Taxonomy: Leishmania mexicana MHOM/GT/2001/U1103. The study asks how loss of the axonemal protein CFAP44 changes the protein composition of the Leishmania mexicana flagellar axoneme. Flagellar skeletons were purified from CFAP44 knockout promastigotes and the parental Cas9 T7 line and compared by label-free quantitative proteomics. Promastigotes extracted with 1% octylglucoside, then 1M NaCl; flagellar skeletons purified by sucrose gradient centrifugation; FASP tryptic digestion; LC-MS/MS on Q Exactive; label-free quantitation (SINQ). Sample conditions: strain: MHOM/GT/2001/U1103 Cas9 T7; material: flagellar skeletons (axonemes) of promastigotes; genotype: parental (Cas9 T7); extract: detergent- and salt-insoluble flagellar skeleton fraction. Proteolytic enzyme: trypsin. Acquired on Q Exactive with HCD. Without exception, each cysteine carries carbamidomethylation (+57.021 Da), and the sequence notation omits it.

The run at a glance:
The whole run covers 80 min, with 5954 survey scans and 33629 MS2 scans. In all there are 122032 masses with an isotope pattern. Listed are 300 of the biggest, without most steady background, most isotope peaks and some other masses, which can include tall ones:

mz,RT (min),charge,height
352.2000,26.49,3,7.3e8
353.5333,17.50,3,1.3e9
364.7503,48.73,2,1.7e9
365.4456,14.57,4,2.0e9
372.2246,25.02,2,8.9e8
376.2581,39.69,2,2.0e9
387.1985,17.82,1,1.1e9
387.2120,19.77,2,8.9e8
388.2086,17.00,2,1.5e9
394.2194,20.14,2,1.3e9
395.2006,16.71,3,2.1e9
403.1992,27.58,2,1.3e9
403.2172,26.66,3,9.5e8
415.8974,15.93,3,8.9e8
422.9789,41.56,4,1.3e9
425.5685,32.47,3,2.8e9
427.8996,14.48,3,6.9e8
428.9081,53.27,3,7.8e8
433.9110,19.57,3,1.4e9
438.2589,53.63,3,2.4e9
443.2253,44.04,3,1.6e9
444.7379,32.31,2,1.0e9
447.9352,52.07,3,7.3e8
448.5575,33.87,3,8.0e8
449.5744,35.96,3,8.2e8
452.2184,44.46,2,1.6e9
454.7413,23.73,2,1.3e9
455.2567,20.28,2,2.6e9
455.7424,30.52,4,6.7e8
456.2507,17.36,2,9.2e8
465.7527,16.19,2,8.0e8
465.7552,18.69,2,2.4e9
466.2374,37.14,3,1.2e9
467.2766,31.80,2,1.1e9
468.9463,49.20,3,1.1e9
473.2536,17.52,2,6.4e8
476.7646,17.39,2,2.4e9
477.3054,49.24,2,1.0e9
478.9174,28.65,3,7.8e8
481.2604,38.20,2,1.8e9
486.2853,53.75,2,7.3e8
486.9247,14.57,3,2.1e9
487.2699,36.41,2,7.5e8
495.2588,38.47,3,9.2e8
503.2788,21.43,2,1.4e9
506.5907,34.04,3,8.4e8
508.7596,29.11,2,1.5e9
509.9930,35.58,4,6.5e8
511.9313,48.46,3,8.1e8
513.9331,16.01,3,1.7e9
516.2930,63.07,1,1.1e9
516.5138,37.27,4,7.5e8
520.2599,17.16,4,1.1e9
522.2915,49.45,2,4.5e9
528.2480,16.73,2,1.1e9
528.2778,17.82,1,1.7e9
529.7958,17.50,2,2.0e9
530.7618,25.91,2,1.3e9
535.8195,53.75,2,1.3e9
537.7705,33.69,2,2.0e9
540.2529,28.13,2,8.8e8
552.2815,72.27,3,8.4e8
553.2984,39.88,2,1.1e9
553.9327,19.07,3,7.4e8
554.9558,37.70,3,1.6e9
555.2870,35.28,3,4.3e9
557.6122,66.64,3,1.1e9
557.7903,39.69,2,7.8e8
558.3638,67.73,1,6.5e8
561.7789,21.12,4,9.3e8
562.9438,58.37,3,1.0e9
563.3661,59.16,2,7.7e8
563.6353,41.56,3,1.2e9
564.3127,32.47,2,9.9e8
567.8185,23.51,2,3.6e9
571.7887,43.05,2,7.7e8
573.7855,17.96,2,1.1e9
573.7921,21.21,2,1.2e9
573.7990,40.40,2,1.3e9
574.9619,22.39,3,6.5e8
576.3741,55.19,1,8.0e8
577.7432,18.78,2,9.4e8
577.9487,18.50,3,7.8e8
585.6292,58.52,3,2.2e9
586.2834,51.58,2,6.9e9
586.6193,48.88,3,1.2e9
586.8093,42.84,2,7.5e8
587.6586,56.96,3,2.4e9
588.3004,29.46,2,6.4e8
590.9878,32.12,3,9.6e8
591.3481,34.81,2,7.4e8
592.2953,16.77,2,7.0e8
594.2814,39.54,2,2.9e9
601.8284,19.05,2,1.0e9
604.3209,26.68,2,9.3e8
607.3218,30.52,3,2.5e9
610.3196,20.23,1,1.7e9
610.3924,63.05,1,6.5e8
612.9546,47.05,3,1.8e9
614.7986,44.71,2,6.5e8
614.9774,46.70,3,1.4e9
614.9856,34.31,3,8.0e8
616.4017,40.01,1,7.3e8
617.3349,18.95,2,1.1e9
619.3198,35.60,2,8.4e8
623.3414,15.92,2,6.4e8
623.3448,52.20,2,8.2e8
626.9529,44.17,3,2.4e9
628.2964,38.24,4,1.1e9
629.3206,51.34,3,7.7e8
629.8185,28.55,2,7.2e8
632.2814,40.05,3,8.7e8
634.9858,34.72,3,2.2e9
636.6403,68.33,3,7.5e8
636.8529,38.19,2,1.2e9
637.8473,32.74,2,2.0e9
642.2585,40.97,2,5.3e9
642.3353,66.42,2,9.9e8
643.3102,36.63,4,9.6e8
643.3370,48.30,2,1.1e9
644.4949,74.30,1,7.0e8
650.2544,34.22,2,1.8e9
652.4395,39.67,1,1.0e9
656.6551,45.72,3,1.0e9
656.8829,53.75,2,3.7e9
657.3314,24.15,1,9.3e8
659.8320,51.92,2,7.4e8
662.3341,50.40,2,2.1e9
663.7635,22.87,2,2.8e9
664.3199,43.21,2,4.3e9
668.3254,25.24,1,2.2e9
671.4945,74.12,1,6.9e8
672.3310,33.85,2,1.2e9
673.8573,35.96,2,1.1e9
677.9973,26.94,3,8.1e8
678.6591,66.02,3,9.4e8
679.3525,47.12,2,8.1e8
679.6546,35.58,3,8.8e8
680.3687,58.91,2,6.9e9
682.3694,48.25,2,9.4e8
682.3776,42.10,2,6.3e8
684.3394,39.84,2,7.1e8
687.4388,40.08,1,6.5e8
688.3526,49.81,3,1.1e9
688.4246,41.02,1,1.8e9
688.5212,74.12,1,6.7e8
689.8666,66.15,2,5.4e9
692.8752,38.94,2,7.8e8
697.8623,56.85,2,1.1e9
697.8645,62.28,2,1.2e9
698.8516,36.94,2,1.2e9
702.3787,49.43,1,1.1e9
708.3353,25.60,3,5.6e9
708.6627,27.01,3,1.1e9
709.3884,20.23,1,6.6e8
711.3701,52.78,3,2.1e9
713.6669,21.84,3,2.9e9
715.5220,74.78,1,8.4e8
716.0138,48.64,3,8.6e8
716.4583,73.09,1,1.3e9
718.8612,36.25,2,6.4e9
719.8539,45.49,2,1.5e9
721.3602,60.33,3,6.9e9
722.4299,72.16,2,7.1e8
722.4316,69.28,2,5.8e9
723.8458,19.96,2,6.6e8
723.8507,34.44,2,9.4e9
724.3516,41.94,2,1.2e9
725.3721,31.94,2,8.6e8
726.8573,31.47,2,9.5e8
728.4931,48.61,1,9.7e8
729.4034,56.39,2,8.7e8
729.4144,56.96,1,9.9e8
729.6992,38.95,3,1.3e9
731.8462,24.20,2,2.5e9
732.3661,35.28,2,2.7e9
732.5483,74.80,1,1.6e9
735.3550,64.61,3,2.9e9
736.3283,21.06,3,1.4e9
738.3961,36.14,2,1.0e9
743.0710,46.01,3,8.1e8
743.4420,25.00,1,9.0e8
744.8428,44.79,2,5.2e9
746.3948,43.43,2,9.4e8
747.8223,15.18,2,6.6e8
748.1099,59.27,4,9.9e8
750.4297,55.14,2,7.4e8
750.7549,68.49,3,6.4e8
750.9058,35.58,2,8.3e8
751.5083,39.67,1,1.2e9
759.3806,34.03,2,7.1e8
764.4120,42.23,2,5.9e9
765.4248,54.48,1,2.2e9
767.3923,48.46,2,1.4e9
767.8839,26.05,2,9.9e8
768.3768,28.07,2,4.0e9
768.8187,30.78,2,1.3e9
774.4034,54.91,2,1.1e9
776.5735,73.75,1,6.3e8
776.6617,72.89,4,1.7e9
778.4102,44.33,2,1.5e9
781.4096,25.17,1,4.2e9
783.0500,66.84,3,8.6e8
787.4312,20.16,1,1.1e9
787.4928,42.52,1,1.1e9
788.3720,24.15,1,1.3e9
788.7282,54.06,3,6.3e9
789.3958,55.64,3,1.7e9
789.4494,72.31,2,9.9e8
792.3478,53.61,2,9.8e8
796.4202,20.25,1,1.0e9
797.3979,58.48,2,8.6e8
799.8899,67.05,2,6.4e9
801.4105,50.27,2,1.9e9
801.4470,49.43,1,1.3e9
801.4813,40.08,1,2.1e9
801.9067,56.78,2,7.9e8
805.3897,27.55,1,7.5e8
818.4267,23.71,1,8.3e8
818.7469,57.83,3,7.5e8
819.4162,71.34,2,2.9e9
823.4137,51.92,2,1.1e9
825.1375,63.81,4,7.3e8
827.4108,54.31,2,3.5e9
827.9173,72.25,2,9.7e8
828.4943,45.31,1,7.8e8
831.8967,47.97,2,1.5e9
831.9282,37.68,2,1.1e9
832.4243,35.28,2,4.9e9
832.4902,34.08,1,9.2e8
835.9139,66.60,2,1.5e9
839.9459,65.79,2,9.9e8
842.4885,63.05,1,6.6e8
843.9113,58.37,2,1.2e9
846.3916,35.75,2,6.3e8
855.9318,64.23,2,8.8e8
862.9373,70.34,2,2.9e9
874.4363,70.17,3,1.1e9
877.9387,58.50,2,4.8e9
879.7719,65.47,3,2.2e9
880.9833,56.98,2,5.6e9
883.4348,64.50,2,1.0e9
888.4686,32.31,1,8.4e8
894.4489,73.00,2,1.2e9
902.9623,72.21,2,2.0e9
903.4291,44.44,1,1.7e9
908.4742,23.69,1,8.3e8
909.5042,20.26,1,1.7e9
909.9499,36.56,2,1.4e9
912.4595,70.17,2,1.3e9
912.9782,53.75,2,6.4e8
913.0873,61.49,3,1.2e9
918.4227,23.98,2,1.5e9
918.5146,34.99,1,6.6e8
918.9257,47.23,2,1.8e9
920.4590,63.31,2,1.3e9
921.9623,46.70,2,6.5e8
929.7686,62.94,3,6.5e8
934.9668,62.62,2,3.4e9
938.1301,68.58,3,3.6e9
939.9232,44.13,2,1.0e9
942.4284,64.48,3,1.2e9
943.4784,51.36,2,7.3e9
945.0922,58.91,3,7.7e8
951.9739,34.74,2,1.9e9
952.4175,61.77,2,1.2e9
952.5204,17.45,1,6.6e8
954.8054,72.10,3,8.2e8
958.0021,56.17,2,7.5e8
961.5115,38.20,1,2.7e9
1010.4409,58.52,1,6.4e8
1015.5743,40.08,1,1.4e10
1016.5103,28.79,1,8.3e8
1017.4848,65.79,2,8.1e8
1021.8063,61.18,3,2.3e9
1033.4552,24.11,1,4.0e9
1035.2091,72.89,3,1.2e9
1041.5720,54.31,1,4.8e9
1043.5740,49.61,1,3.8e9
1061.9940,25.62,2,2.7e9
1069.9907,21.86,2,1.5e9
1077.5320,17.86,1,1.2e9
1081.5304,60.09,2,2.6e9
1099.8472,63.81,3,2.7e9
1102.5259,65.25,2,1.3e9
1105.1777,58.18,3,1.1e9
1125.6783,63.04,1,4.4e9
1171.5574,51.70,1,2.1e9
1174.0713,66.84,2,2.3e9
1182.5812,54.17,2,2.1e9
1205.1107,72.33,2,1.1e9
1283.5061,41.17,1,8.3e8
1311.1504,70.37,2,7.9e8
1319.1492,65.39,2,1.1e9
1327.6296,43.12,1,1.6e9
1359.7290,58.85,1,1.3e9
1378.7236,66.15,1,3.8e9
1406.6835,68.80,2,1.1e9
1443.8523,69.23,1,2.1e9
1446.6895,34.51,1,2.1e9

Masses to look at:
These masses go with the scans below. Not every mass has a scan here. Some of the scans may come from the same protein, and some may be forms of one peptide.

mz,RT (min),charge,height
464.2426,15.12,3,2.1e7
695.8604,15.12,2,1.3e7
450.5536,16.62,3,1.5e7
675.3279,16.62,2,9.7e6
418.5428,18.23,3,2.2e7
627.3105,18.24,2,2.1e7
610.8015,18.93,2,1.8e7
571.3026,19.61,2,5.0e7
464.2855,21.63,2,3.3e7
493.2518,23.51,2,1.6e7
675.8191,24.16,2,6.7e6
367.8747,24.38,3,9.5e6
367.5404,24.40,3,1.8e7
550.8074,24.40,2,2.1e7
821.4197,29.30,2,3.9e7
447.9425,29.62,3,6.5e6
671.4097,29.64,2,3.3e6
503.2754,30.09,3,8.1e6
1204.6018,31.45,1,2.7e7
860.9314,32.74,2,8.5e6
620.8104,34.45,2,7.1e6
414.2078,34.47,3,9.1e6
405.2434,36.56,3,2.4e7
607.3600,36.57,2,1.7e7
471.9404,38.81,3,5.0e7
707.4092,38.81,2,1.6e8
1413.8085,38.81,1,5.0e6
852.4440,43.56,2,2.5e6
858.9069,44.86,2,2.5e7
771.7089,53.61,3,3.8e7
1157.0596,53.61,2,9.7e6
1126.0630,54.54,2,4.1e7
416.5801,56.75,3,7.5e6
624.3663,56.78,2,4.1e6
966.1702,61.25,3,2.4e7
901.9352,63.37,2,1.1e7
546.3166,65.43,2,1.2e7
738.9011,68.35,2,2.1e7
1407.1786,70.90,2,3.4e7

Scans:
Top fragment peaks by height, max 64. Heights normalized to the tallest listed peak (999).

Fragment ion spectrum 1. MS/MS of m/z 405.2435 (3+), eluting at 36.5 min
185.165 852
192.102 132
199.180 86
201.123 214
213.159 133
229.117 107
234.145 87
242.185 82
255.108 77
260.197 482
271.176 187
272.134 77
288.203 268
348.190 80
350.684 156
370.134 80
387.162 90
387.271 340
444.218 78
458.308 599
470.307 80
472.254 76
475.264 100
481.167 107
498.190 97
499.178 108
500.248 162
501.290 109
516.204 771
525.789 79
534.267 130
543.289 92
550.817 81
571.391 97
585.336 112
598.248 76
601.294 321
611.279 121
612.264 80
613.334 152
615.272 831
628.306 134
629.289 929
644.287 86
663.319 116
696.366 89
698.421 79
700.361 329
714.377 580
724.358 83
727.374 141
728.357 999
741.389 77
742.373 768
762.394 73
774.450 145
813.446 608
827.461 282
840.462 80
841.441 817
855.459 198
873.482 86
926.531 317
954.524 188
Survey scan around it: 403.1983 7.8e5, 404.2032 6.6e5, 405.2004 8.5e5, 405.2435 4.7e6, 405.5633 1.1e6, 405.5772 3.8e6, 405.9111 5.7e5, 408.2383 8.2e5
Fragment ions:
a2+ 185.165
b2+ 213.159
y2-H2O+ 242.185
y2+ 260.197
internal DRD 387.162
internal VEDR 500.248
y8++ 501.290
internal EDRD 516.204
y9++ 550.817
a5+ 585.336
b5+ 613.334
a6+ 700.361
b6+ 728.357
a7+ 813.446
b7+ 841.441
a8+ 926.531
b8+ 954.524
Candidate: LVEDRDIILK
P(correct): 99%
Could also be: none

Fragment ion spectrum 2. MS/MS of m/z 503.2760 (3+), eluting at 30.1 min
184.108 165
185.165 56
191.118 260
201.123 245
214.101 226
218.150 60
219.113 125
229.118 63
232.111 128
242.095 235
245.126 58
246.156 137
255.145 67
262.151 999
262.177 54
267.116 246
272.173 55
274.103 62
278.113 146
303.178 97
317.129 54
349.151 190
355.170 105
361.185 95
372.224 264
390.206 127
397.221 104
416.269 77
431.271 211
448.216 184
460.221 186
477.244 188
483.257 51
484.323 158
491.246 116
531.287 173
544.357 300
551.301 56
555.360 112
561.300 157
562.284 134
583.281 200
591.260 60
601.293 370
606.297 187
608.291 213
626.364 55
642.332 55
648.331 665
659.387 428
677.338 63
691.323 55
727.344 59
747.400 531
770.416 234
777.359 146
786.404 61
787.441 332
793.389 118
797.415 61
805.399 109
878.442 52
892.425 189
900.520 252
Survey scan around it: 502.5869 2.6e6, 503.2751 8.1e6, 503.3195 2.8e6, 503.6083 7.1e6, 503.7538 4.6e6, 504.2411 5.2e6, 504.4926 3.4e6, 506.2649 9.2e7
Fragment ions:
internal NAM 317.129
internal YNA 349.151
b6++ 361.185
y3+ 431.271
b4-NH3+ 460.221
b4+ 477.244
y4+ 544.357
b5-NH3+ 591.260
b5+ 608.291
y5+ 659.387
y6-NH3+ 770.416
y6+ 787.441
y7+ 900.520
Candidate: KYNAMLQDIQRK
P(correct): 99%
Could also be: none

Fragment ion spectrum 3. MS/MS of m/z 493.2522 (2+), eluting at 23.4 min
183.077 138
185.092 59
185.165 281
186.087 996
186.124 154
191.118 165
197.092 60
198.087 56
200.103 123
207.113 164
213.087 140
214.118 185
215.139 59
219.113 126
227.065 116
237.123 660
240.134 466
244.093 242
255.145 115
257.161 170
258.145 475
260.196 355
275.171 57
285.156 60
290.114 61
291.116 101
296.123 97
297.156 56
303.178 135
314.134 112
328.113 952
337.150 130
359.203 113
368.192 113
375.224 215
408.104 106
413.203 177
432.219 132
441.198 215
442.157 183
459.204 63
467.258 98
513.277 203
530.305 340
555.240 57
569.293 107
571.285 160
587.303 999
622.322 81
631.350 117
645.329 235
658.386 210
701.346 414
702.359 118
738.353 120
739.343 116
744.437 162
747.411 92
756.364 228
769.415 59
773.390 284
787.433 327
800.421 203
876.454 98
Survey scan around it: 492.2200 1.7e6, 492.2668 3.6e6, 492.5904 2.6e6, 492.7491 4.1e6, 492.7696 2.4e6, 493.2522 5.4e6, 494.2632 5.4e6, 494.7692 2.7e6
Fragment ions:
b2+ 186.087
a3+ 257.161
y2+ 260.196
b3+ 285.156
internal PDD 328.113
y3+ 375.224
internal PDDL 441.198
internal NPDD 442.157
y5-H2O+ 569.293
y5+ 587.303
y6+ 701.346
y7+ 800.421
Candidate: ANVNPDDLK
P(correct): 80%
Could also be: none

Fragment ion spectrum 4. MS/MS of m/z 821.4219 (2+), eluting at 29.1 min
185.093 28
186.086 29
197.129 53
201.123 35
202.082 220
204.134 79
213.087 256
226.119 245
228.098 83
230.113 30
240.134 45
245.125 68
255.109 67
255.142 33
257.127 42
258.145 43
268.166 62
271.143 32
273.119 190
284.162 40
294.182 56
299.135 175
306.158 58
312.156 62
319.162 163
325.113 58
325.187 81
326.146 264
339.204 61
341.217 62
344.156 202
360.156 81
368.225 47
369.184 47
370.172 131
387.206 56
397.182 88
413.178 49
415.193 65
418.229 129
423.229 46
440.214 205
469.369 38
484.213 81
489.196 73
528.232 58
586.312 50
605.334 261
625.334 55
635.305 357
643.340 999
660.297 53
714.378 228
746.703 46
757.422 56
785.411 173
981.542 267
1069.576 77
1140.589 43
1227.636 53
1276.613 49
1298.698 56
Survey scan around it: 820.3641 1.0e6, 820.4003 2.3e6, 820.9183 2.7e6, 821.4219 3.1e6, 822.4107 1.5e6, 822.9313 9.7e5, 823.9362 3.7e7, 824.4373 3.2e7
Fragment ions:
internal SP 185.093
internal GGA 186.086
internal PV 197.129
b3+ 202.082
y2+ 204.134
internal PQ 226.119
internal AAS 230.113
internal AAP 240.134
a4+ 245.125
b4-H2O+ 255.109
internal PVA 268.166
b4+ 273.119
internal SPV 284.162
y3+ 319.162
internal PQV 325.187
b5-H2O+ 326.146
internal PVAA 339.204
b5+ 344.156
b6-H2O+ 397.182
b6+ 415.193
y4+ 418.229
internal PQVD 440.214
b7-H2O+ 484.213
y6-H2O+ 625.334
y6+ 643.340
b9+ 660.297
y7+ 714.378
y8+ 785.411
y10+ 981.542
Candidate: SGGAAASASPVAAPQVDGK isolated at M+1
P(correct): 99%
Could also be: none

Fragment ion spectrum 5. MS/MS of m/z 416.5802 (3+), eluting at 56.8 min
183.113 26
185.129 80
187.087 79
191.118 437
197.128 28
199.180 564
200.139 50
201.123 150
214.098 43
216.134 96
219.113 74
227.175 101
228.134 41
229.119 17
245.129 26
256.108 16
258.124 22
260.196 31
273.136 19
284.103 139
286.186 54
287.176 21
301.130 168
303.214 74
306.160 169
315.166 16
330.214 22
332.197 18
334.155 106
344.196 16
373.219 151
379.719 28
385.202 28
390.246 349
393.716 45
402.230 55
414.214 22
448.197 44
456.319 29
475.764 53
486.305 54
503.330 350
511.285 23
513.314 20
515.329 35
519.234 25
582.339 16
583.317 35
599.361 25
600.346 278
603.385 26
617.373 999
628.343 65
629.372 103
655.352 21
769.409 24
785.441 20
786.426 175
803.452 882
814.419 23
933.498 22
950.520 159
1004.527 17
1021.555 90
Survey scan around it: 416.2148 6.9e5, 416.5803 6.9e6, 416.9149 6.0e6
Fragment ions:
internal IS-H2O 183.113
internal IA 185.129
internal AF-CO 191.118
a2+ 199.180
internal NI-CO 200.139
internal IS 201.123
internal SK 216.134
internal AF 219.113
b2+ 227.175
internal NI 228.134
internal WN-CO 273.136
y2-NH3+ 286.186
internal WN 301.130
y2+ 303.214
internal FW-CO 306.160
internal NIS 315.166
internal IAF 332.197
internal FW 334.155
y3-NH3+ 373.219
y3+ 390.246
y6-NH3++ 393.716
y6++ 402.230
internal WNI 414.214
internal FWN 448.197
y7++ 475.764
y4-NH3+ 486.305
y4+ 503.330
y8++ 511.285
internal AFWN 519.234
y5-H2O+ 599.361
y5-NH3+ 600.346
y5+ 617.373
y6-H2O+ 785.441
y6-NH3+ 786.426
y6+ 803.452
y7-NH3+ 933.498
y7+ 950.520
y8-NH3+ 1004.527
y8+ 1021.555
Candidate: IIAFWNISKR
P(correct): 99%
Could also be: none

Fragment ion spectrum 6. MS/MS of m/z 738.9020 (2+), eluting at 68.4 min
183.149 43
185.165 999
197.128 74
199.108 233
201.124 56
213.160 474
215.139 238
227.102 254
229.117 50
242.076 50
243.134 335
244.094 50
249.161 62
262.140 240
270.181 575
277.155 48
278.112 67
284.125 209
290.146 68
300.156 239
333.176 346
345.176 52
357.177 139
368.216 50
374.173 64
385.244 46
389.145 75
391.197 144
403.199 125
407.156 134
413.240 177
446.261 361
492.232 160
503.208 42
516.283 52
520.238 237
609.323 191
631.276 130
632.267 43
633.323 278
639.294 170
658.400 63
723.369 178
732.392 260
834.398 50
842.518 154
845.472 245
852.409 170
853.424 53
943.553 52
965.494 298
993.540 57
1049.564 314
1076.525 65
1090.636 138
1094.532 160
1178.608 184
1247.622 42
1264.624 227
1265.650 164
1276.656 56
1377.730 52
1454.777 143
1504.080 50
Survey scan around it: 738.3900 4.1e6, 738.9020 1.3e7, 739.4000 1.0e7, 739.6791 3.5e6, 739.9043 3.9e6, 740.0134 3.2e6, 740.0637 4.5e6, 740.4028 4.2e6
Fragment ions:
a2+ 185.165
b2+ 213.160
internal LE-CO 215.139
internal LE 243.134
internal EN 244.094
internal YL-CO 249.161
y2+ 262.140
b3+ 270.181
internal YL 277.155
internal NY 278.112
internal GLE 300.156
y3+ 333.176
internal LEN 357.177
internal ENY-H2O 389.145
internal NYL 391.197
internal ENY 407.156
internal LGLE 413.240
y4+ 446.261
internal LENY 520.238
y5+ 609.323
y6+ 723.369
y7-H2O+ 834.398
y7+ 852.409
y8+ 965.494
y9-H2O+ 1076.525
y9+ 1094.532
y11-NH3+ 1247.622
y12+ 1377.730
Candidate: VLGLELENYLADK
P(correct): 99%
Could also be: none

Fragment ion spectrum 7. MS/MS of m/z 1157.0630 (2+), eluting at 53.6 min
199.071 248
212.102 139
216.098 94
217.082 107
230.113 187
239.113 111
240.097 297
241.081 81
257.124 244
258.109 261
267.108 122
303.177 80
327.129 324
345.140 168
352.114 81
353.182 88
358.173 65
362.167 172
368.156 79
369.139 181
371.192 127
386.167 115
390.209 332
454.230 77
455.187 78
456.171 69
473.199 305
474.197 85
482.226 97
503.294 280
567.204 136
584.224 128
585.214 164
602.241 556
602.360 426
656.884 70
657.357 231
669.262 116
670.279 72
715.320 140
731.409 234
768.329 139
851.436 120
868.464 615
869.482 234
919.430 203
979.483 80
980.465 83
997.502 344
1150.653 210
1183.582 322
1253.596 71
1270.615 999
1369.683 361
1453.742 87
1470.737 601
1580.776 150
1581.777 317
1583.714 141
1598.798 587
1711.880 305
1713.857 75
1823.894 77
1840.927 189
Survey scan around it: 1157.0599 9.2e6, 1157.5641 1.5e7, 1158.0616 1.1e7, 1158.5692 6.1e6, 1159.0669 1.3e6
Fragment ions:
b2-H2O+ 199.071
internal TQ-H2O 212.102
internal SQ 216.098
b2+ 217.082
internal TQ 230.113
internal EH-CO 239.113
internal QE-H2O 240.097
internal QQ 257.124
internal QE 258.109
internal EH 267.108
y2+ 303.177
b3-H2O+ 327.129
b3+ 345.140
internal QEI-H2O 353.182
internal TQQ 358.173
internal QQE-H2O 368.156
internal QEI 371.192
internal QQE 386.167
y3+ 390.209
b4-H2O+ 455.187
b4-NH3+ 456.171
b4+ 473.199
y4+ 503.294
b5-H2O+ 584.224
b5-NH3+ 585.214
b5+ 602.241
y5+ 602.360
b6+ 715.320
y6+ 731.409
y7-NH3+ 851.436
y7+ 868.464
y8-H2O+ 979.483
y8+ 997.502
y9+ 1183.582
y10-NH3+ 1253.596
y10+ 1270.615
y11+ 1369.683
y12+ 1470.737
y13-H2O+ 1580.776
y13-NH3+ 1581.777
y13+ 1598.798
y14+ 1711.880
y15-NH3+ 1823.894
y15+ 1840.927
Candidate: DTQQEIQTVSWEHEVLSQR
P(correct): 99%
Could also be: none

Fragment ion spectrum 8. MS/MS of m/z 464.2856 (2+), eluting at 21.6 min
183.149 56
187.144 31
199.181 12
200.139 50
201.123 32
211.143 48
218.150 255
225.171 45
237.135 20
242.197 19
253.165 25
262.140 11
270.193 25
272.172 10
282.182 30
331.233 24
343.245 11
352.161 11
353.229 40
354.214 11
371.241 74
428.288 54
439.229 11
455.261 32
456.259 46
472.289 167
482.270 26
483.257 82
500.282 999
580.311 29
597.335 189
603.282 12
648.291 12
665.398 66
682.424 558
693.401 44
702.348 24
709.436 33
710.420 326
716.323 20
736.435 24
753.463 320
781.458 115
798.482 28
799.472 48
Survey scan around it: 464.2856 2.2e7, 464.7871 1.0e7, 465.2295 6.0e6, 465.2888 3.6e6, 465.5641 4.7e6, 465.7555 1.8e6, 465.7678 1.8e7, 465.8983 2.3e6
Fragment ions:
internal PL-CO 183.149
y2-H2O+ 200.139
y2-NH3+ 201.123
internal PL 211.143
y2+ 218.150
a2+ 242.197
b2-NH3+ 253.165
b2+ 270.193
internal PLA 282.182
y3+ 331.233
a3+ 343.245
b3-H2O+ 353.229
b3-NH3+ 354.214
b3+ 371.241
y4+ 428.288
a4+ 472.289
b4-H2O+ 482.270
b4-NH3+ 483.257
b4+ 500.282
b5-NH3+ 580.311
b5+ 597.335
a6+ 682.424
b6+ 710.420
a7+ 753.463
b7+ 781.458
Candidate: RLTEPLAK
P(correct): 99%
Could also be: none

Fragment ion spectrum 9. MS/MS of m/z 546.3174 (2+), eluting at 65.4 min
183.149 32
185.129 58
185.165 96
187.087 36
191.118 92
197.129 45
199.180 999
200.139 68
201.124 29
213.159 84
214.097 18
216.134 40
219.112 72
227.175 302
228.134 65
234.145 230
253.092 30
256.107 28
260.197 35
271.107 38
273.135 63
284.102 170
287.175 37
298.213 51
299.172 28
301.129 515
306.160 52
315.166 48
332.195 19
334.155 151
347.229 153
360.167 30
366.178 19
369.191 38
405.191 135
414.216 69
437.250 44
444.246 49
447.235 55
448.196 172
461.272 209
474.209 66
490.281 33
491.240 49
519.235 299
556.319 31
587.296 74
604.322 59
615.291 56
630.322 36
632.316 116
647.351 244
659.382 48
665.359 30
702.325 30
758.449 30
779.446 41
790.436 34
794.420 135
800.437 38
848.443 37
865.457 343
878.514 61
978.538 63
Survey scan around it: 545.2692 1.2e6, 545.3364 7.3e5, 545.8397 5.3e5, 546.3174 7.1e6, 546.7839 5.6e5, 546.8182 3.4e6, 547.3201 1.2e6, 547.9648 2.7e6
Compared with scan 5, this peptide measures about 156.10 Da lighter. Recurring here: that scan's b2+. Moved by the same mass: that scan's y3+ to 234.145 (y2+ here), y4+ to 347.229 (y3+ here), y5+ to 461.272 (y4+ here), y6+ to 647.351 (y5+ here), y7+ to 794.420 (y6+ here).
Fragment ions:
internal IA 185.129
internal AF-CO 191.118
a2+ 199.180
internal NI-CO 200.139
internal IS 201.124
y2-H2O+ 216.134
internal AF 219.112
b2+ 227.175
internal NI 228.134
y2+ 234.145
internal WN-CO 273.135
b3+ 298.213
internal WN 301.129
internal FW-CO 306.160
internal NIS 315.166
internal IAF 332.195
internal FW 334.155
y3+ 347.229
internal AFW 405.191
internal WNI 414.216
y4-NH3+ 444.246
internal FWN 448.196
y4+ 461.272
internal AFWN 519.235
y5-NH3+ 630.322
y5+ 647.351
y6+ 794.420
y7+ 865.457
y8+ 978.538
Candidate: IIAFWNISK
P(correct): 99%
Could also be: none

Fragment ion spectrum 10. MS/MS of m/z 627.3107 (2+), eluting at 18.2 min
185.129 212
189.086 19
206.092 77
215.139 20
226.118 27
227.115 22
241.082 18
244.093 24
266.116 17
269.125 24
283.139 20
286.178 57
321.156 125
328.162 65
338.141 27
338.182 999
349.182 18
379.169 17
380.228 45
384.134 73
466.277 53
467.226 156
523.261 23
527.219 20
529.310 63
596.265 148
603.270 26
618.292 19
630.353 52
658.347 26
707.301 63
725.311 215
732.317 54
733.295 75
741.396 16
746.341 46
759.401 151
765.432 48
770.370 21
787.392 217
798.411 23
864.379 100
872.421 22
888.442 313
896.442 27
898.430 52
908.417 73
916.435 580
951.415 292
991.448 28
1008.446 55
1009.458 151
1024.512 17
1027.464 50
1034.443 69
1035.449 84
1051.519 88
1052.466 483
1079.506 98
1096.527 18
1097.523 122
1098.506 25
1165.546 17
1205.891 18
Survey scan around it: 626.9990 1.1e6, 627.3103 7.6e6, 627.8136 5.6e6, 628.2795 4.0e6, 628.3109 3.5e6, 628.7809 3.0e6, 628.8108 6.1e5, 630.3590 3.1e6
Fragment ions:
b2+ 185.129
internal TS 189.086
internal LT 215.139
b3+ 286.178
y2-NH3+ 321.156
y2+ 338.182
y3+ 467.226
b5+ 529.310
y4+ 596.265
p-H2O++ 618.292
a6+ 630.353
b6+ 658.347
y5-H2O+ 707.301
y5+ 725.311
a7+ 759.401
b7-NH3+ 770.370
b7+ 787.392
y6-NH3+ 864.379
a8+ 888.442
b8-H2O+ 898.430
b8+ 916.435
y7-NH3+ 951.415
y8-NH3+ 1052.466
b9+ 1079.506
y9-NH3+ 1165.546
Candidate: ALTSREEEYR
P(correct): 99%
Could also be: none

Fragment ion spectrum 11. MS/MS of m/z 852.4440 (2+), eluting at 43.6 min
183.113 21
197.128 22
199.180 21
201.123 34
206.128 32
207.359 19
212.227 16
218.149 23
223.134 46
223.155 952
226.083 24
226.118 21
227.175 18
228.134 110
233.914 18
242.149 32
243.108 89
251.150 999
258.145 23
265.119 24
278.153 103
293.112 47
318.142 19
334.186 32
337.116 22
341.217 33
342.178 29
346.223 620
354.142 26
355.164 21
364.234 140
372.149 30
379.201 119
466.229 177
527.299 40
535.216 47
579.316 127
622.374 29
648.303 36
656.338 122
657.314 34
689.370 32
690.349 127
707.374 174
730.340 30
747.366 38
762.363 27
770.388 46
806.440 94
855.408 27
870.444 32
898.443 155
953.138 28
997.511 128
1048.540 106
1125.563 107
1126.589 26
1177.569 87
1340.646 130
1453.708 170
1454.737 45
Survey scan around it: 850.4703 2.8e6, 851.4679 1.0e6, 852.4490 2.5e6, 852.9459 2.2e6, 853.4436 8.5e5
Fragment ions:
internal LS-H2O 183.113
internal LL-CO 199.180
internal LS 201.123
a2+ 223.155
internal LL 227.175
internal QV 228.134
internal QL 242.149
internal NQ 243.108
b2+ 251.150
internal YE-CO 265.119
y2+ 278.153
internal YE 293.112
internal VQL 341.217
internal NQV 342.178
b3-H2O+ 346.223
internal ENQ-H2O 354.142
b3+ 364.234
internal ENQ 372.149
y3+ 379.201
y4+ 466.229
b4+ 527.299
internal YENQ 535.216
y5+ 579.316
b5+ 656.338
y6-H2O+ 689.370
y6-NH3+ 690.349
y6+ 707.374
b6+ 770.388
y7+ 806.440
a7+ 870.444
b7+ 898.443
b8+ 997.511
y9+ 1048.540
b9+ 1125.563
y10+ 1177.569
y11+ 1340.646
y12+ 1453.708
Candidate: HLLYENQVQLSTMK
P(correct): 99%
Could also be: none

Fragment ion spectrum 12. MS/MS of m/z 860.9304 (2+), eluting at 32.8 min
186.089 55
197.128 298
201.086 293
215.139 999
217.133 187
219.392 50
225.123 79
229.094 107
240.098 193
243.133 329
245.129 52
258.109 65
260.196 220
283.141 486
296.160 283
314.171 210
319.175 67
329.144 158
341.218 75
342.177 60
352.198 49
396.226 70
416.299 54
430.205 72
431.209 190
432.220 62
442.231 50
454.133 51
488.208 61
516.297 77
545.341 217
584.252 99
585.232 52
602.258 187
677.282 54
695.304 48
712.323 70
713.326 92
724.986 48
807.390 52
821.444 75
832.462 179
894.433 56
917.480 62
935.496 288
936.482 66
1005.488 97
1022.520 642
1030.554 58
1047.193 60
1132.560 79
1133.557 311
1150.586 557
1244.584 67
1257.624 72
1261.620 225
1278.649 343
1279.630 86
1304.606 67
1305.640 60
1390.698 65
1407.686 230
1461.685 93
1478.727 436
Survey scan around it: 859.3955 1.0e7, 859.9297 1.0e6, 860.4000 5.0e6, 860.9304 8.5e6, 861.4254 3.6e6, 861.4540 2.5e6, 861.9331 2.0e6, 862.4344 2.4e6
Fragment ions:
internal AE 201.086
a2+ 215.139
b2-H2O+ 225.123
internal EQ-H2O 240.098
b2+ 243.133
internal EQ 258.109
y2+ 260.196
b3-H2O+ 296.160
b3+ 314.171
internal AEQ 329.144
internal IAEQ 442.231
y4+ 545.341
y6+ 821.444
y7-H2O+ 917.480
y7+ 935.496
y8-NH3+ 1005.488
y8+ 1022.520
y9-H2O+ 1132.560
y9-NH3+ 1133.557
y9+ 1150.586
y10-NH3+ 1261.620
y10+ 1278.649
y11+ 1407.686
b12+ 1461.685
y12+ 1478.727
Candidate: EIAEQQSNFEREIK
P(correct): 99%
Could also be: none

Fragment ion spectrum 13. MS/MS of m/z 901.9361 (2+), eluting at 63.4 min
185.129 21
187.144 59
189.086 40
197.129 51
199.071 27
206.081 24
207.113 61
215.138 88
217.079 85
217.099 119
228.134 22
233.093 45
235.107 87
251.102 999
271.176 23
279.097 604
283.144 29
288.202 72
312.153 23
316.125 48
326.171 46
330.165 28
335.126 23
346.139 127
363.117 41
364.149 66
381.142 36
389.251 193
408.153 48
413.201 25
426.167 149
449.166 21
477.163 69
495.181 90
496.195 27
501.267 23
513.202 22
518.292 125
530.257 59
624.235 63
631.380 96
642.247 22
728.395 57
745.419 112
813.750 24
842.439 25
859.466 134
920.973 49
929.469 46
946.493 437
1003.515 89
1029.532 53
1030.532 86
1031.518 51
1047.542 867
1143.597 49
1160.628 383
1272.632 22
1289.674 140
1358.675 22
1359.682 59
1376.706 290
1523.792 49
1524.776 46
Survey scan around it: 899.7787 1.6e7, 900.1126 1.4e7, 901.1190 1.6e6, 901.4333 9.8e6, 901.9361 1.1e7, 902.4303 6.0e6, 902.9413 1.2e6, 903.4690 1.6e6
Fragment ions:
internal IT-CO 187.144
internal TS 189.086
internal IT-H2O 197.129
internal FS-CO 207.113
internal IT 215.138
internal FS-H2O 217.099
internal NL 228.134
internal FS 235.107
a2+ 251.102
y2-NH3+ 271.176
b2+ 279.097
y2+ 288.202
internal SEI-H2O 312.153
internal SNN 316.125
internal SEI 330.165
internal FSE-H2O 346.139
internal FSE 364.149
y3+ 389.251
b3-H2O+ 408.153
b3+ 426.167
b4-H2O+ 495.181
y4-NH3+ 501.267
b4+ 513.202
y4+ 518.292
b5-H2O+ 624.235
y5+ 631.380
b5+ 642.247
y6-NH3+ 728.395
y6+ 745.419
y7-NH3+ 842.439
y7+ 859.466
y8-NH3+ 929.469
y8+ 946.493
y9-H2O+ 1029.532
y9-NH3+ 1030.532
y9+ 1047.542
y10-NH3+ 1143.597
y10+ 1160.628
y11-NH3+ 1272.632
y11+ 1289.674
y12-H2O+ 1358.675
y12-NH3+ 1359.682
y12+ 1376.706
y13+ 1523.792
Candidate: DYFSEITSNNLETIR isolated at M+1
P(correct): 99%
Could also be: none

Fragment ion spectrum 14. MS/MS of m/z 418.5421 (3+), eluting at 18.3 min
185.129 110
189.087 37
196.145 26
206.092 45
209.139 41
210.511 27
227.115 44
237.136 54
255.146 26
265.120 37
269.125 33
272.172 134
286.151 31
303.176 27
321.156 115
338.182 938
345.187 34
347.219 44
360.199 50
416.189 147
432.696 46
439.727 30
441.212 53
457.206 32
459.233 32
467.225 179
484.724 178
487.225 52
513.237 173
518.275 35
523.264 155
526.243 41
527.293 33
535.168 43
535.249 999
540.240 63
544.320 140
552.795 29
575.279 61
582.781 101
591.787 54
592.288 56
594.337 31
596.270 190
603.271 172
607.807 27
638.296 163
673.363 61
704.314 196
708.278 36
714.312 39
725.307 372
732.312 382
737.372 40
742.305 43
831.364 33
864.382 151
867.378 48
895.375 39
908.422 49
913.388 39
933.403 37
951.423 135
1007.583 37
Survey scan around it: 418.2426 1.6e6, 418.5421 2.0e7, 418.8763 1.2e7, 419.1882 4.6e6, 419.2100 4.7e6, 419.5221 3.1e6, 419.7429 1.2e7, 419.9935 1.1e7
Same neutral mass as scan 10, in a different charge state and at about the same time. Recurring here: scan 10's b2+, y2+, y3+, y4+ and y5+.
Fragment ions:
b2+ 185.129
internal TS 189.087
internal RE 286.151
y2-NH3+ 321.156
y2+ 338.182
internal TSR 345.187
y6-NH3++ 432.696
y6++ 441.212
y3+ 467.225
y7++ 484.724
y8-H2O++ 526.243
y8++ 535.249
y9-H2O++ 582.781
y9++ 591.787
y9++ isotope 592.288
y4+ 596.270
y5-NH3+ 708.278
y5+ 725.307
y6-NH3+ 864.382
y7-NH3+ 951.423
Candidate: ALTSREEEYR
P(correct): 99%
Could also be: none

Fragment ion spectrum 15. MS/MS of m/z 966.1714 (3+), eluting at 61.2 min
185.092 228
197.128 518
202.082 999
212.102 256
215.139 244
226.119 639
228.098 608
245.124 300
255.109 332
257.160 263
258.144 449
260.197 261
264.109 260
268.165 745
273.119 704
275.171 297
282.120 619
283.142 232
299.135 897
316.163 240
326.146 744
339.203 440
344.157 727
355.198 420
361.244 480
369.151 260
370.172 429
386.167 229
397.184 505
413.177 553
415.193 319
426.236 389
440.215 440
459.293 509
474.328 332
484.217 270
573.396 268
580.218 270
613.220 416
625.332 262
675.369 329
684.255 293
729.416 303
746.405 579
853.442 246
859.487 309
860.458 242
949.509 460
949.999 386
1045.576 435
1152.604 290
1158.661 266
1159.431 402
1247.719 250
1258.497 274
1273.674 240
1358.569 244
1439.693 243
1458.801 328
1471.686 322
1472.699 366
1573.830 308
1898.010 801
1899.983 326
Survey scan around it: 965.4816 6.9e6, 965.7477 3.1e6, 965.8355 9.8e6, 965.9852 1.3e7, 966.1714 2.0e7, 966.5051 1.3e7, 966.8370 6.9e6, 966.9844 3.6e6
Fragment ions:
b3+ 202.082
a4+ 245.124
b4-H2O+ 255.109
y2-H2O+ 257.160
y2-NH3+ 258.144
internal PVA 268.165
b4+ 273.119
y2+ 275.171
a5+ 316.163
b5-H2O+ 326.146
internal PVAA 339.203
b5+ 344.157
internal ASPV 355.198
b6-H2O+ 397.184
b6+ 415.193
internal PQVD 440.215
y4+ 459.293
b7-H2O+ 484.217
internal PQVDGK 625.332
y6+ 675.369
y7+ 746.405
y8+ 859.487
y17++ 949.509
y9+ 1045.576
b25-H2O++ 1152.604
y10+ 1158.661
y11+ 1273.674
y13+ 1458.801
y14+ 1573.830
y17+ 1898.010
Candidate: SGGAAASASPVAAPQVDGKDIWLATDALQK isolated at M+1
P(correct): 99%
Could also be: none

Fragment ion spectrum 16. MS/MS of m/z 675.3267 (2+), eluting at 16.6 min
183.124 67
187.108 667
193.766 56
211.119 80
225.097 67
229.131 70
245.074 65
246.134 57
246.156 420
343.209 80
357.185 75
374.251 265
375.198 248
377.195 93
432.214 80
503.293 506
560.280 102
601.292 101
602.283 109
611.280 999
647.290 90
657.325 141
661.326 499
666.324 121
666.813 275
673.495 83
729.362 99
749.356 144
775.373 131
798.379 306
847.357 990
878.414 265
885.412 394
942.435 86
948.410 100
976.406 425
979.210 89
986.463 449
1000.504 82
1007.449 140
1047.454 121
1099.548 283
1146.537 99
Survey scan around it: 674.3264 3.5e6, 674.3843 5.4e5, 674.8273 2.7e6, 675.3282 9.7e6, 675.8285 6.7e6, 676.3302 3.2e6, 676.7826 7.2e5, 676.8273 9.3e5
Fragment ions:
b2+ 187.108
b3+ 343.209
internal EAR 357.185
y3+ 374.251
y4+ 503.293
b5+ 601.292
b10++ 602.283
p-H2O++ 666.324
p-NH3++ 666.813
y6+ 749.356
b7+ 847.357
y7+ 878.414
a8+ 948.410
b8+ 976.406
y8+ 1007.449
b9+ 1047.454
y9-NH3+ 1146.537
Candidate: SVREEMDEARK
P(correct): 99%
Could also be: none

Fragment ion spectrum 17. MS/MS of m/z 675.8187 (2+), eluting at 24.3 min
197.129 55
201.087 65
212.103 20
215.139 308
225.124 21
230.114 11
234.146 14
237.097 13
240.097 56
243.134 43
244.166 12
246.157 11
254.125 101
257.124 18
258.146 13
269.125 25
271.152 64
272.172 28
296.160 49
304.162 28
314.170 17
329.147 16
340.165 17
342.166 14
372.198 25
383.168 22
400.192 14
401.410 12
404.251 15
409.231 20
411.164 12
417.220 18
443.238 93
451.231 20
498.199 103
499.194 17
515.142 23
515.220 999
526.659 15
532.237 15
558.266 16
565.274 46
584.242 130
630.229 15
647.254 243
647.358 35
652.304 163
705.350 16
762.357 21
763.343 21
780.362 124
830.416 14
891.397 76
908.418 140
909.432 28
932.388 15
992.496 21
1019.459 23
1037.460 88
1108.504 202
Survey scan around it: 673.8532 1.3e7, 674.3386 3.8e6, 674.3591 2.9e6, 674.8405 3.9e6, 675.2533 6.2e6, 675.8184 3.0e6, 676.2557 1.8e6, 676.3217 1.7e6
Against scan 12, the neutral mass is about 370.22 Da lighter. Shared peaks include scan 12's b2+ and b3+. Moved by the same mass: scan 12's y6+ to 451.231 (y3+ here), y7+ to 565.274 (y4+ here), y8+ to 652.304 (y5+ here), y9+ to 780.362 (y6+ here), y10+ to 908.418 (y7+ here).
Fragment ions:
a2+ 215.139
b2-H2O+ 225.124
b2+ 243.134
b3-H2O+ 296.160
y2+ 304.162
b3+ 314.170
internal AEQ 329.147
y3+ 451.231
y4+ 565.274
y5+ 652.304
y6-H2O+ 762.357
y6-NH3+ 763.343
y6+ 780.362
y7-NH3+ 891.397
y7+ 908.418
y8-H2O+ 1019.459
y8+ 1037.460
y9+ 1108.504
Candidate: EIAEQQSNFER
P(correct): 99%
Could also be: none

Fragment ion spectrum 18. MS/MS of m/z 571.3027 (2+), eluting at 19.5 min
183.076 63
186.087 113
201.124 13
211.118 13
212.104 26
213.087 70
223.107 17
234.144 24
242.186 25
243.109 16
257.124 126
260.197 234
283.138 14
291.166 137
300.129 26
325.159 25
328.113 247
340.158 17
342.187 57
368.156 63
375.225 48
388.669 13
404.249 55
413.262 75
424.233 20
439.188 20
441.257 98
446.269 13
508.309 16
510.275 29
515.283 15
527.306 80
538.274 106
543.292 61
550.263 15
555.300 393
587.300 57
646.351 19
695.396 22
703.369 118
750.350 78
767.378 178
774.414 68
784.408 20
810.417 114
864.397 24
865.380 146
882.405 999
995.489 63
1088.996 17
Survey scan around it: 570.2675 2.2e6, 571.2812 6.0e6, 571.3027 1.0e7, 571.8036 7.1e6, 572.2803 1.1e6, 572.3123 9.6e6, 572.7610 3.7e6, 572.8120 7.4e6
Fragment ions:
internal AN 186.087
b2-NH3+ 211.118
internal NP 212.104
internal PD 213.087
y2-H2O+ 242.186
y2+ 260.197
b3-NH3+ 325.159
internal PDD 328.113
b3+ 342.187
y3+ 375.225
a4+ 413.262
b4-NH3+ 424.233
b4+ 441.257
a5+ 527.306
b5-NH3+ 538.274
b5+ 555.300
y5+ 587.300
b7-NH3+ 750.350
b7+ 767.378
b8-H2O+ 864.397
b8-NH3+ 865.380
b8+ 882.405
b9+ 995.489
Candidate: RANVNPDDLK
P(correct): 99%
Could also be: none

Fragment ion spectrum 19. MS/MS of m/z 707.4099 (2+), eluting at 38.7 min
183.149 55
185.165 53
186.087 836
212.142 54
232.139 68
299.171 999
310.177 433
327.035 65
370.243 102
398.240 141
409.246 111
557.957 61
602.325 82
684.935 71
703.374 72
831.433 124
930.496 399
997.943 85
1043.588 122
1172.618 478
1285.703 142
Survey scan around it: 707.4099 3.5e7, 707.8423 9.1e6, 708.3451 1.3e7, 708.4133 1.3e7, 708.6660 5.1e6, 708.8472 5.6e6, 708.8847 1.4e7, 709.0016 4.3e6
Fragment ions:
y2+ 232.139
b7-NH3++ 398.240
y5+ 602.325
y6+ 703.374
y7+ 831.433
y8+ 930.496
y9+ 1043.588
y10+ 1172.618
y11+ 1285.703
Candidate: KLELVQTQLEGR
P(correct): 99%
Could also be: none

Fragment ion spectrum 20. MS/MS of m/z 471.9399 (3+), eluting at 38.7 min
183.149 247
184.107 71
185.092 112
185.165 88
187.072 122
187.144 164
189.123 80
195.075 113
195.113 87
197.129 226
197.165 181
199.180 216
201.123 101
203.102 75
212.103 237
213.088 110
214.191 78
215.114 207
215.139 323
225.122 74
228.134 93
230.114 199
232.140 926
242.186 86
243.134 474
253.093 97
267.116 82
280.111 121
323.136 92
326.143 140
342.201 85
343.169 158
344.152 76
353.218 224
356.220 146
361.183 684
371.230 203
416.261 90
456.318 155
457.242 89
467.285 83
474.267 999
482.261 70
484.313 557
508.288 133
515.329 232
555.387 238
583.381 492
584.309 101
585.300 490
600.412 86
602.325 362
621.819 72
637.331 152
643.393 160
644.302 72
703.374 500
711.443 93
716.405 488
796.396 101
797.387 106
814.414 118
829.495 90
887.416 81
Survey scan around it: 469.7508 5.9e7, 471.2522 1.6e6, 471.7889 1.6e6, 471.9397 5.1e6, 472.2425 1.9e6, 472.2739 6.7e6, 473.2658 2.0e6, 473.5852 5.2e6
Same neutral mass as scan 19, in a different charge state and at about the same time. The peaks in common include that scan's y2+, y5+ and y6+.
Fragment ions:
internal EG 187.072
internal QT-H2O 212.103
a2+ 214.191
y2-NH3+ 215.114
internal LE-CO 215.139
internal LE-H2O 225.122
internal VQ 228.134
internal QT 230.114
y2+ 232.140
b2+ 242.186
internal LE 243.134
internal ELV 342.201
y3-H2O+ 343.169
y3-NH3+ 344.152
b3-H2O+ 353.218
b6++ 356.220
y3+ 361.183
b3+ 371.230
a4+ 456.318
y4-NH3+ 457.242
b4-NH3+ 467.285
y4+ 474.267
b4+ 484.313
a5+ 555.387
b5+ 583.381
y5-H2O+ 584.309
y5-NH3+ 585.300
y5+ 602.325
y6+ 703.374
b6+ 711.443
Candidate: KLELVQTQLEGR
P(correct): 99%
Could also be: none

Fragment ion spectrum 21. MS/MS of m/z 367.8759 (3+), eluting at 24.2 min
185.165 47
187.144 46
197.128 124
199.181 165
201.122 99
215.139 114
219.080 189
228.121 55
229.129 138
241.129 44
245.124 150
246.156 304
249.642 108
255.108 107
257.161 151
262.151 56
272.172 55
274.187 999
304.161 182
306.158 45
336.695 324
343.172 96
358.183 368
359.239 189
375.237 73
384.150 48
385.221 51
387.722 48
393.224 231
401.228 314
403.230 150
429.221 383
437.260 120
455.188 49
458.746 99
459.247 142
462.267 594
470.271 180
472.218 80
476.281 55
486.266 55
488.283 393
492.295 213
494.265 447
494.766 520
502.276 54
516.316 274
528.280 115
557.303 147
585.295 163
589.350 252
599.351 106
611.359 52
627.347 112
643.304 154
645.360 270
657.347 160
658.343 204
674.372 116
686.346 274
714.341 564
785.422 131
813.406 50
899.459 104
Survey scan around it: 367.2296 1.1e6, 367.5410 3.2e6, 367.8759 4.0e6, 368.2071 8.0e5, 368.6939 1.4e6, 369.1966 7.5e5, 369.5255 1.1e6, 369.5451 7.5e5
Fragment ions:
y2-NH3+ 257.161
y2+ 274.187
internal ADR 343.172
y3-H2O+ 385.221
y6++ 401.228
y3+ 403.230
y7++ 458.746
y7++ isotope 459.247
internal ADRE 472.218
y8++ 494.265
y8++ isotope 494.766
y4+ 516.316
internal RELE 528.280
a5+ 557.303
b5+ 585.295
y5-H2O+ 627.347
y5+ 645.360
y7-NH3+ 899.459
Candidate: LADRELEVR isolated at M+1
P(correct): 99%
Could also be: none

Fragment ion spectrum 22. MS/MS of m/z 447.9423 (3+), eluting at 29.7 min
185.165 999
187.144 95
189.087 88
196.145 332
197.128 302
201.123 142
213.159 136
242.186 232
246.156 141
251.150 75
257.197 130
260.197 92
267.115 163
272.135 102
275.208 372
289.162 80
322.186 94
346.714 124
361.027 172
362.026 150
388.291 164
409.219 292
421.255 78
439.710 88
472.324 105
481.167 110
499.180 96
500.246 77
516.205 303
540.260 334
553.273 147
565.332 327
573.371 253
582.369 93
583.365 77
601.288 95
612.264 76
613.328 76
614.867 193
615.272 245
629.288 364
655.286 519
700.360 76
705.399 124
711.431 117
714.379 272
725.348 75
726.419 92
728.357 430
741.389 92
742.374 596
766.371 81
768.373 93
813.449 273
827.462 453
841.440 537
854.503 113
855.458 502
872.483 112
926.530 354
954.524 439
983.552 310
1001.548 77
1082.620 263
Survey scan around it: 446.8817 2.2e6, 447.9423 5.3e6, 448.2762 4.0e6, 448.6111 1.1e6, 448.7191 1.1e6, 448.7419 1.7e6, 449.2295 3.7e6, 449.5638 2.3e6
Relative to scan 1, the neutral mass is about 128.10 Da heavier. Shared peaks include scan 1's b2+, b5+, b6+, b7+ and b8+. Shifted by that mass, divided by the ion's charge: that scan's y2+ to 388.291 (y3+ here), y8++ to 565.332 (y9++ here), y9++ to 614.867 (y10++ here).
Fragment ions:
a2+ 185.165
b2+ 213.159
y2-H2O+ 257.197
y2+ 275.208
y3+ 388.291
internal VEDR 500.246
internal EDRD 516.205
y9++ 565.332
b5+ 613.328
y10++ 614.867
a6+ 700.360
b6+ 728.357
a7+ 813.449
b7+ 841.440
a8+ 926.530
b8+ 954.524
Candidate: LVEDRDIILKK
P(correct): 99%
Could also be: none

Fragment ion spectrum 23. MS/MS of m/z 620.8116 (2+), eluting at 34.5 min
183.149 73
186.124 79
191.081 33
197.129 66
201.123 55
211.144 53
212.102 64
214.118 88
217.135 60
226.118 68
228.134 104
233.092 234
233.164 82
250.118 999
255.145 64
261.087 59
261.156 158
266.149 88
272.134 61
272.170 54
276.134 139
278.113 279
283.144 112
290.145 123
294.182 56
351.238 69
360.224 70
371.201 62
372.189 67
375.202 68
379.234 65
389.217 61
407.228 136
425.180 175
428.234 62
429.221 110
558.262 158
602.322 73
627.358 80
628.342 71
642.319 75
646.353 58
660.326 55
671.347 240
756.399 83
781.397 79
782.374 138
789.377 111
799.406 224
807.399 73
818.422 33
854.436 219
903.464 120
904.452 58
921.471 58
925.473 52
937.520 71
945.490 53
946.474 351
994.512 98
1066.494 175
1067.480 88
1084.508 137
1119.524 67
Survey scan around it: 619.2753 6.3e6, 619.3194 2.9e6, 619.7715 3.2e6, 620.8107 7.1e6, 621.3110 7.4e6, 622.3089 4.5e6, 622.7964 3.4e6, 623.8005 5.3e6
Fragment ions:
a2+ 250.118
b2-NH3+ 261.087
y2-H2O+ 272.134
internal FQ 276.134
b2+ 278.113
y2+ 290.145
internal FQL 389.217
b3+ 425.180
y3-H2O+ 428.234
y3-NH3+ 429.221
y4-NH3+ 558.262
y5-NH3+ 671.347
y6-NH3+ 799.406
y7-H2O+ 945.490
y7-NH3+ 946.474
b8+ 1066.494
Candidate: NYFQLERDR
P(correct): 90%
Could also be: none

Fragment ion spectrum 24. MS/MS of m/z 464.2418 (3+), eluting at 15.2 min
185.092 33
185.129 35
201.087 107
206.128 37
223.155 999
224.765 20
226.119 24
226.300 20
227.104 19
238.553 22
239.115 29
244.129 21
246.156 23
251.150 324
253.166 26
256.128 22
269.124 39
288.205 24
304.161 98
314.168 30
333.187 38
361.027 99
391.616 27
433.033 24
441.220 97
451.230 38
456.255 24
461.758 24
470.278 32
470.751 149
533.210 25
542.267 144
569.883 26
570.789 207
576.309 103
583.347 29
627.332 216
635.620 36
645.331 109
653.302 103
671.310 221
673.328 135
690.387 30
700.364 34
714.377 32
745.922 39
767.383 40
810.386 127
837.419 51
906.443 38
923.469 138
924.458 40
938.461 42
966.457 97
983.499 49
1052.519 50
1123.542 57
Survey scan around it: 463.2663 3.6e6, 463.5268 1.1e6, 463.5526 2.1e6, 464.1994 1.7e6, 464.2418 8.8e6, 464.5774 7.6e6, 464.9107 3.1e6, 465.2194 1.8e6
Fragment ions:
internal IA 185.129
internal AE 201.087
a2+ 223.155
b4++ 226.119
internal TH 239.115
b2+ 251.150
y2+ 304.161
y3+ 441.220
b4+ 451.230
y7++ 470.751
y4+ 542.267
y9++ 570.789
y10++ 627.332
y5-H2O+ 653.302
y5+ 671.310
y6-NH3+ 810.386
y7-NH3+ 923.469
y8-NH3+ 1052.519
y9-NH3+ 1123.542
Candidate: HIAELRETHER
P(correct): 90%
Could also be: none

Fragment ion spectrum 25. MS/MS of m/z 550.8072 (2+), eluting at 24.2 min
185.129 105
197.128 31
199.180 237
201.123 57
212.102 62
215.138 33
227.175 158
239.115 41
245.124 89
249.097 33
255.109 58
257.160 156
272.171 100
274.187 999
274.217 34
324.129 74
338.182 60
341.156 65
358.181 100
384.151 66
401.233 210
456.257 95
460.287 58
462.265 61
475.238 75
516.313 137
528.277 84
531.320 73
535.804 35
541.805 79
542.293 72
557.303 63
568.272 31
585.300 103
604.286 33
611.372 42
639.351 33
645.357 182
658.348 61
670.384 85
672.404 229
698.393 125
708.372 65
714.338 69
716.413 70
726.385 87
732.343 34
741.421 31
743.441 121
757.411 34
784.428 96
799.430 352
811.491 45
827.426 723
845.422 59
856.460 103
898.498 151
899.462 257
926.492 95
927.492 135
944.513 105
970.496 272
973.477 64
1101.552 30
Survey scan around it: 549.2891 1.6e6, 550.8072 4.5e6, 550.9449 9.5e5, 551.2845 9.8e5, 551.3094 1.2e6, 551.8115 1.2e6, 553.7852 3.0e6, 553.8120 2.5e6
Fragment ions:
b2+ 185.129
y2-NH3+ 257.160
y2+ 274.187
y6++ 401.233
b4+ 456.257
y4+ 516.313
internal RELE 528.277
p-H2O++ 541.805
p-NH3++ 542.293
a5+ 557.303
b5-NH3+ 568.272
b5+ 585.300
y5+ 645.357
y6-NH3+ 784.428
a7+ 799.430
b7+ 827.426
a8+ 898.498
y7-NH3+ 899.462
b8+ 926.492
y8-NH3+ 970.496
Candidate: LADRELEVR
P(correct): 99%
Could also be: none

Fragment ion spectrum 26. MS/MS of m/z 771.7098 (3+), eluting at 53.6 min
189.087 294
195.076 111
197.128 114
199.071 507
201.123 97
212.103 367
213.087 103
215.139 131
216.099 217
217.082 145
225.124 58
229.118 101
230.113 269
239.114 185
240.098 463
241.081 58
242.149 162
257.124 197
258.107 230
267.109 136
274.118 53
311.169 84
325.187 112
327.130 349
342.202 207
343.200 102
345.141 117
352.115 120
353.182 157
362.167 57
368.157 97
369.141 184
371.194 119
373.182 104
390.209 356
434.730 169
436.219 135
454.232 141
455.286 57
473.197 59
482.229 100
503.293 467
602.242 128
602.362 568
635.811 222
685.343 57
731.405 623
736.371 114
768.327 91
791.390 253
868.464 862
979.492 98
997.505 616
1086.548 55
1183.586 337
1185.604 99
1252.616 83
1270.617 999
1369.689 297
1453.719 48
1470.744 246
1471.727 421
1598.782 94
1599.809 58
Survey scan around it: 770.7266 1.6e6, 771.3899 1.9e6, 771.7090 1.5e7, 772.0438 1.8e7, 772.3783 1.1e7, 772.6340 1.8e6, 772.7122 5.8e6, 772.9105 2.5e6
Same neutral mass as scan 7, in a different charge state and at about the same time. Shared peaks include that scan's y6+, y7+, y8+, y9+, y10+, y11+, y12+ and y13+.
Fragment ions:
a2+ 189.087
b2-H2O+ 199.071
internal TV 201.123
internal TQ-H2O 212.103
internal SQ 216.099
b2+ 217.082
internal EV 229.118
internal TQ 230.113
internal EH-CO 239.114
internal QE-H2O 240.098
internal IQ 242.149
internal QQ 257.124
internal QE 258.107
internal EH 267.109
internal SW 274.118
internal IQT-H2O 325.187
b3-H2O+ 327.130
internal EVL 342.202
internal IQT 343.200
b3+ 345.141
internal QEI-H2O 353.182
internal QEI 371.194
y3-NH3+ 373.182
y3+ 390.209
b4+ 473.197
y4+ 503.293
b5+ 602.242
y5+ 602.362
y10++ 635.811
y11++ 685.343
y6+ 731.405
y13-NH3++ 791.390
y7+ 868.464
y8-H2O+ 979.492
y8+ 997.505
y9+ 1183.586
y10-H2O+ 1252.616
y10+ 1270.617
y11+ 1369.689
y12-NH3+ 1453.719
y12+ 1470.744
y13+ 1598.782
Candidate: DTQQEIQTVSWEHEVLSQR
P(correct): 99%
Could also be: none

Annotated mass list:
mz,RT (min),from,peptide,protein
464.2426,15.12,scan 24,HIAELRETHER,Trypanin-like protein (E9B658)
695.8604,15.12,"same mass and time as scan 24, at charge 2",HIAELRETHER,Trypanin-like protein (E9B658)
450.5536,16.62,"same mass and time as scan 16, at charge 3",SVREEMDEARK,Trypanin-like protein (E9B658)
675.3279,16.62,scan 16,SVREEMDEARK,Trypanin-like protein (E9B658)
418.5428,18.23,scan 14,ALTSREEEYR,Trypanin-like protein (E9B658)
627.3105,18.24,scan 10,ALTSREEEYR,Trypanin-like protein (E9B658)
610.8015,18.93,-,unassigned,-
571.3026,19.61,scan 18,RANVNPDDLK,Trypanin-like protein (E9B658)
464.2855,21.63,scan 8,RLTEPLAK,Trypanin-like protein (E9B658)
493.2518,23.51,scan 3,ANVNPDDLK (uncertain),"Trypanin-like protein (E9B658), if the peptide is right"
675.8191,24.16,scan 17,EIAEQQSNFER,Trypanin-like protein (E9B658)
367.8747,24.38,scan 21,LADRELEVR isolated at M+1,Trypanin-like protein (E9B658)
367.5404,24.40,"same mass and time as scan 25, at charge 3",LADRELEVR,Trypanin-like protein (E9B658)
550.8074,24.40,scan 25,LADRELEVR,Trypanin-like protein (E9B658)
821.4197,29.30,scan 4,SGGAAASASPVAAPQVDGK isolated at M+1,Trypanin-like protein (E9B658)
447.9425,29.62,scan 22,LVEDRDIILKK,Trypanin-like protein (E9B658)
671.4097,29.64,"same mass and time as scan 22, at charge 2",LVEDRDIILKK,Trypanin-like protein (E9B658)
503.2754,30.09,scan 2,KYNAMLQDIQRK,Trypanin-like protein (E9B658)
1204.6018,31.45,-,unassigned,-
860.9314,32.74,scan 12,EIAEQQSNFEREIK,Trypanin-like protein (E9B658)
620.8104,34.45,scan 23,NYFQLERDR,Trypanin-like protein (E9B658)
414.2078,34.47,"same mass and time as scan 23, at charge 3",NYFQLERDR,Trypanin-like protein (E9B658)
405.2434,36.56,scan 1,LVEDRDIILK,Trypanin-like protein (E9B658)
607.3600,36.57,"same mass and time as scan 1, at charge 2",LVEDRDIILK,Trypanin-like protein (E9B658)
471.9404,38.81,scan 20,KLELVQTQLEGR,Trypanin-like protein (E9B658)
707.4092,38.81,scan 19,KLELVQTQLEGR,Trypanin-like protein (E9B658)
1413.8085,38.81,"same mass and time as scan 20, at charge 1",KLELVQTQLEGR,Trypanin-like protein (E9B658)
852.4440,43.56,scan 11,HLLYENQVQLSTMK,Trypanin-like protein (E9B658)
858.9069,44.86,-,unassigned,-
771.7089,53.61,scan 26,DTQQEIQTVSWEHEVLSQR,Trypanin-like protein (E9B658)
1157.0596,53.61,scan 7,DTQQEIQTVSWEHEVLSQR,Trypanin-like protein (E9B658)
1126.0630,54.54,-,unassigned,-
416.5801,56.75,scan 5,IIAFWNISKR,Trypanin-like protein (E9B658)
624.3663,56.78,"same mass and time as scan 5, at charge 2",IIAFWNISKR,Trypanin-like protein (E9B658)
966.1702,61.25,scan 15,SGGAAASASPVAAPQVDGKDIWLATDALQK isolated at M+1,Trypanin-like protein (E9B658)
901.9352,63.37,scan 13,DYFSEITSNNLETIR isolated at M+1,Trypanin-like protein (E9B658)
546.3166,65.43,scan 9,IIAFWNISK,Trypanin-like protein (E9B658)
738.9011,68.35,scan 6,VLGLELENYLADK,Trypanin-like protein (E9B658)
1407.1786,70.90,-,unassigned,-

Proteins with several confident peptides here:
- Scans 1, 2, 4, 5, 6, 7, 8, 9, 10, 11, 12, 13, 14, 15, 16, 17, 18, 19, 20, 21, 22, 23, 24, 25 and 26: 21 peptides of Trypanin-like protein (LMXM_34_1810, E9B658). These scans cover residues 11-40, 46-64, 100-113, 119-128, 143-151, 166-179, 191-201, 214-224, 231-245, 274-281, 288-300, 312-330, 334-355, 366-377 and 387-396 of its 461 residues. Scan 3 may belong here too.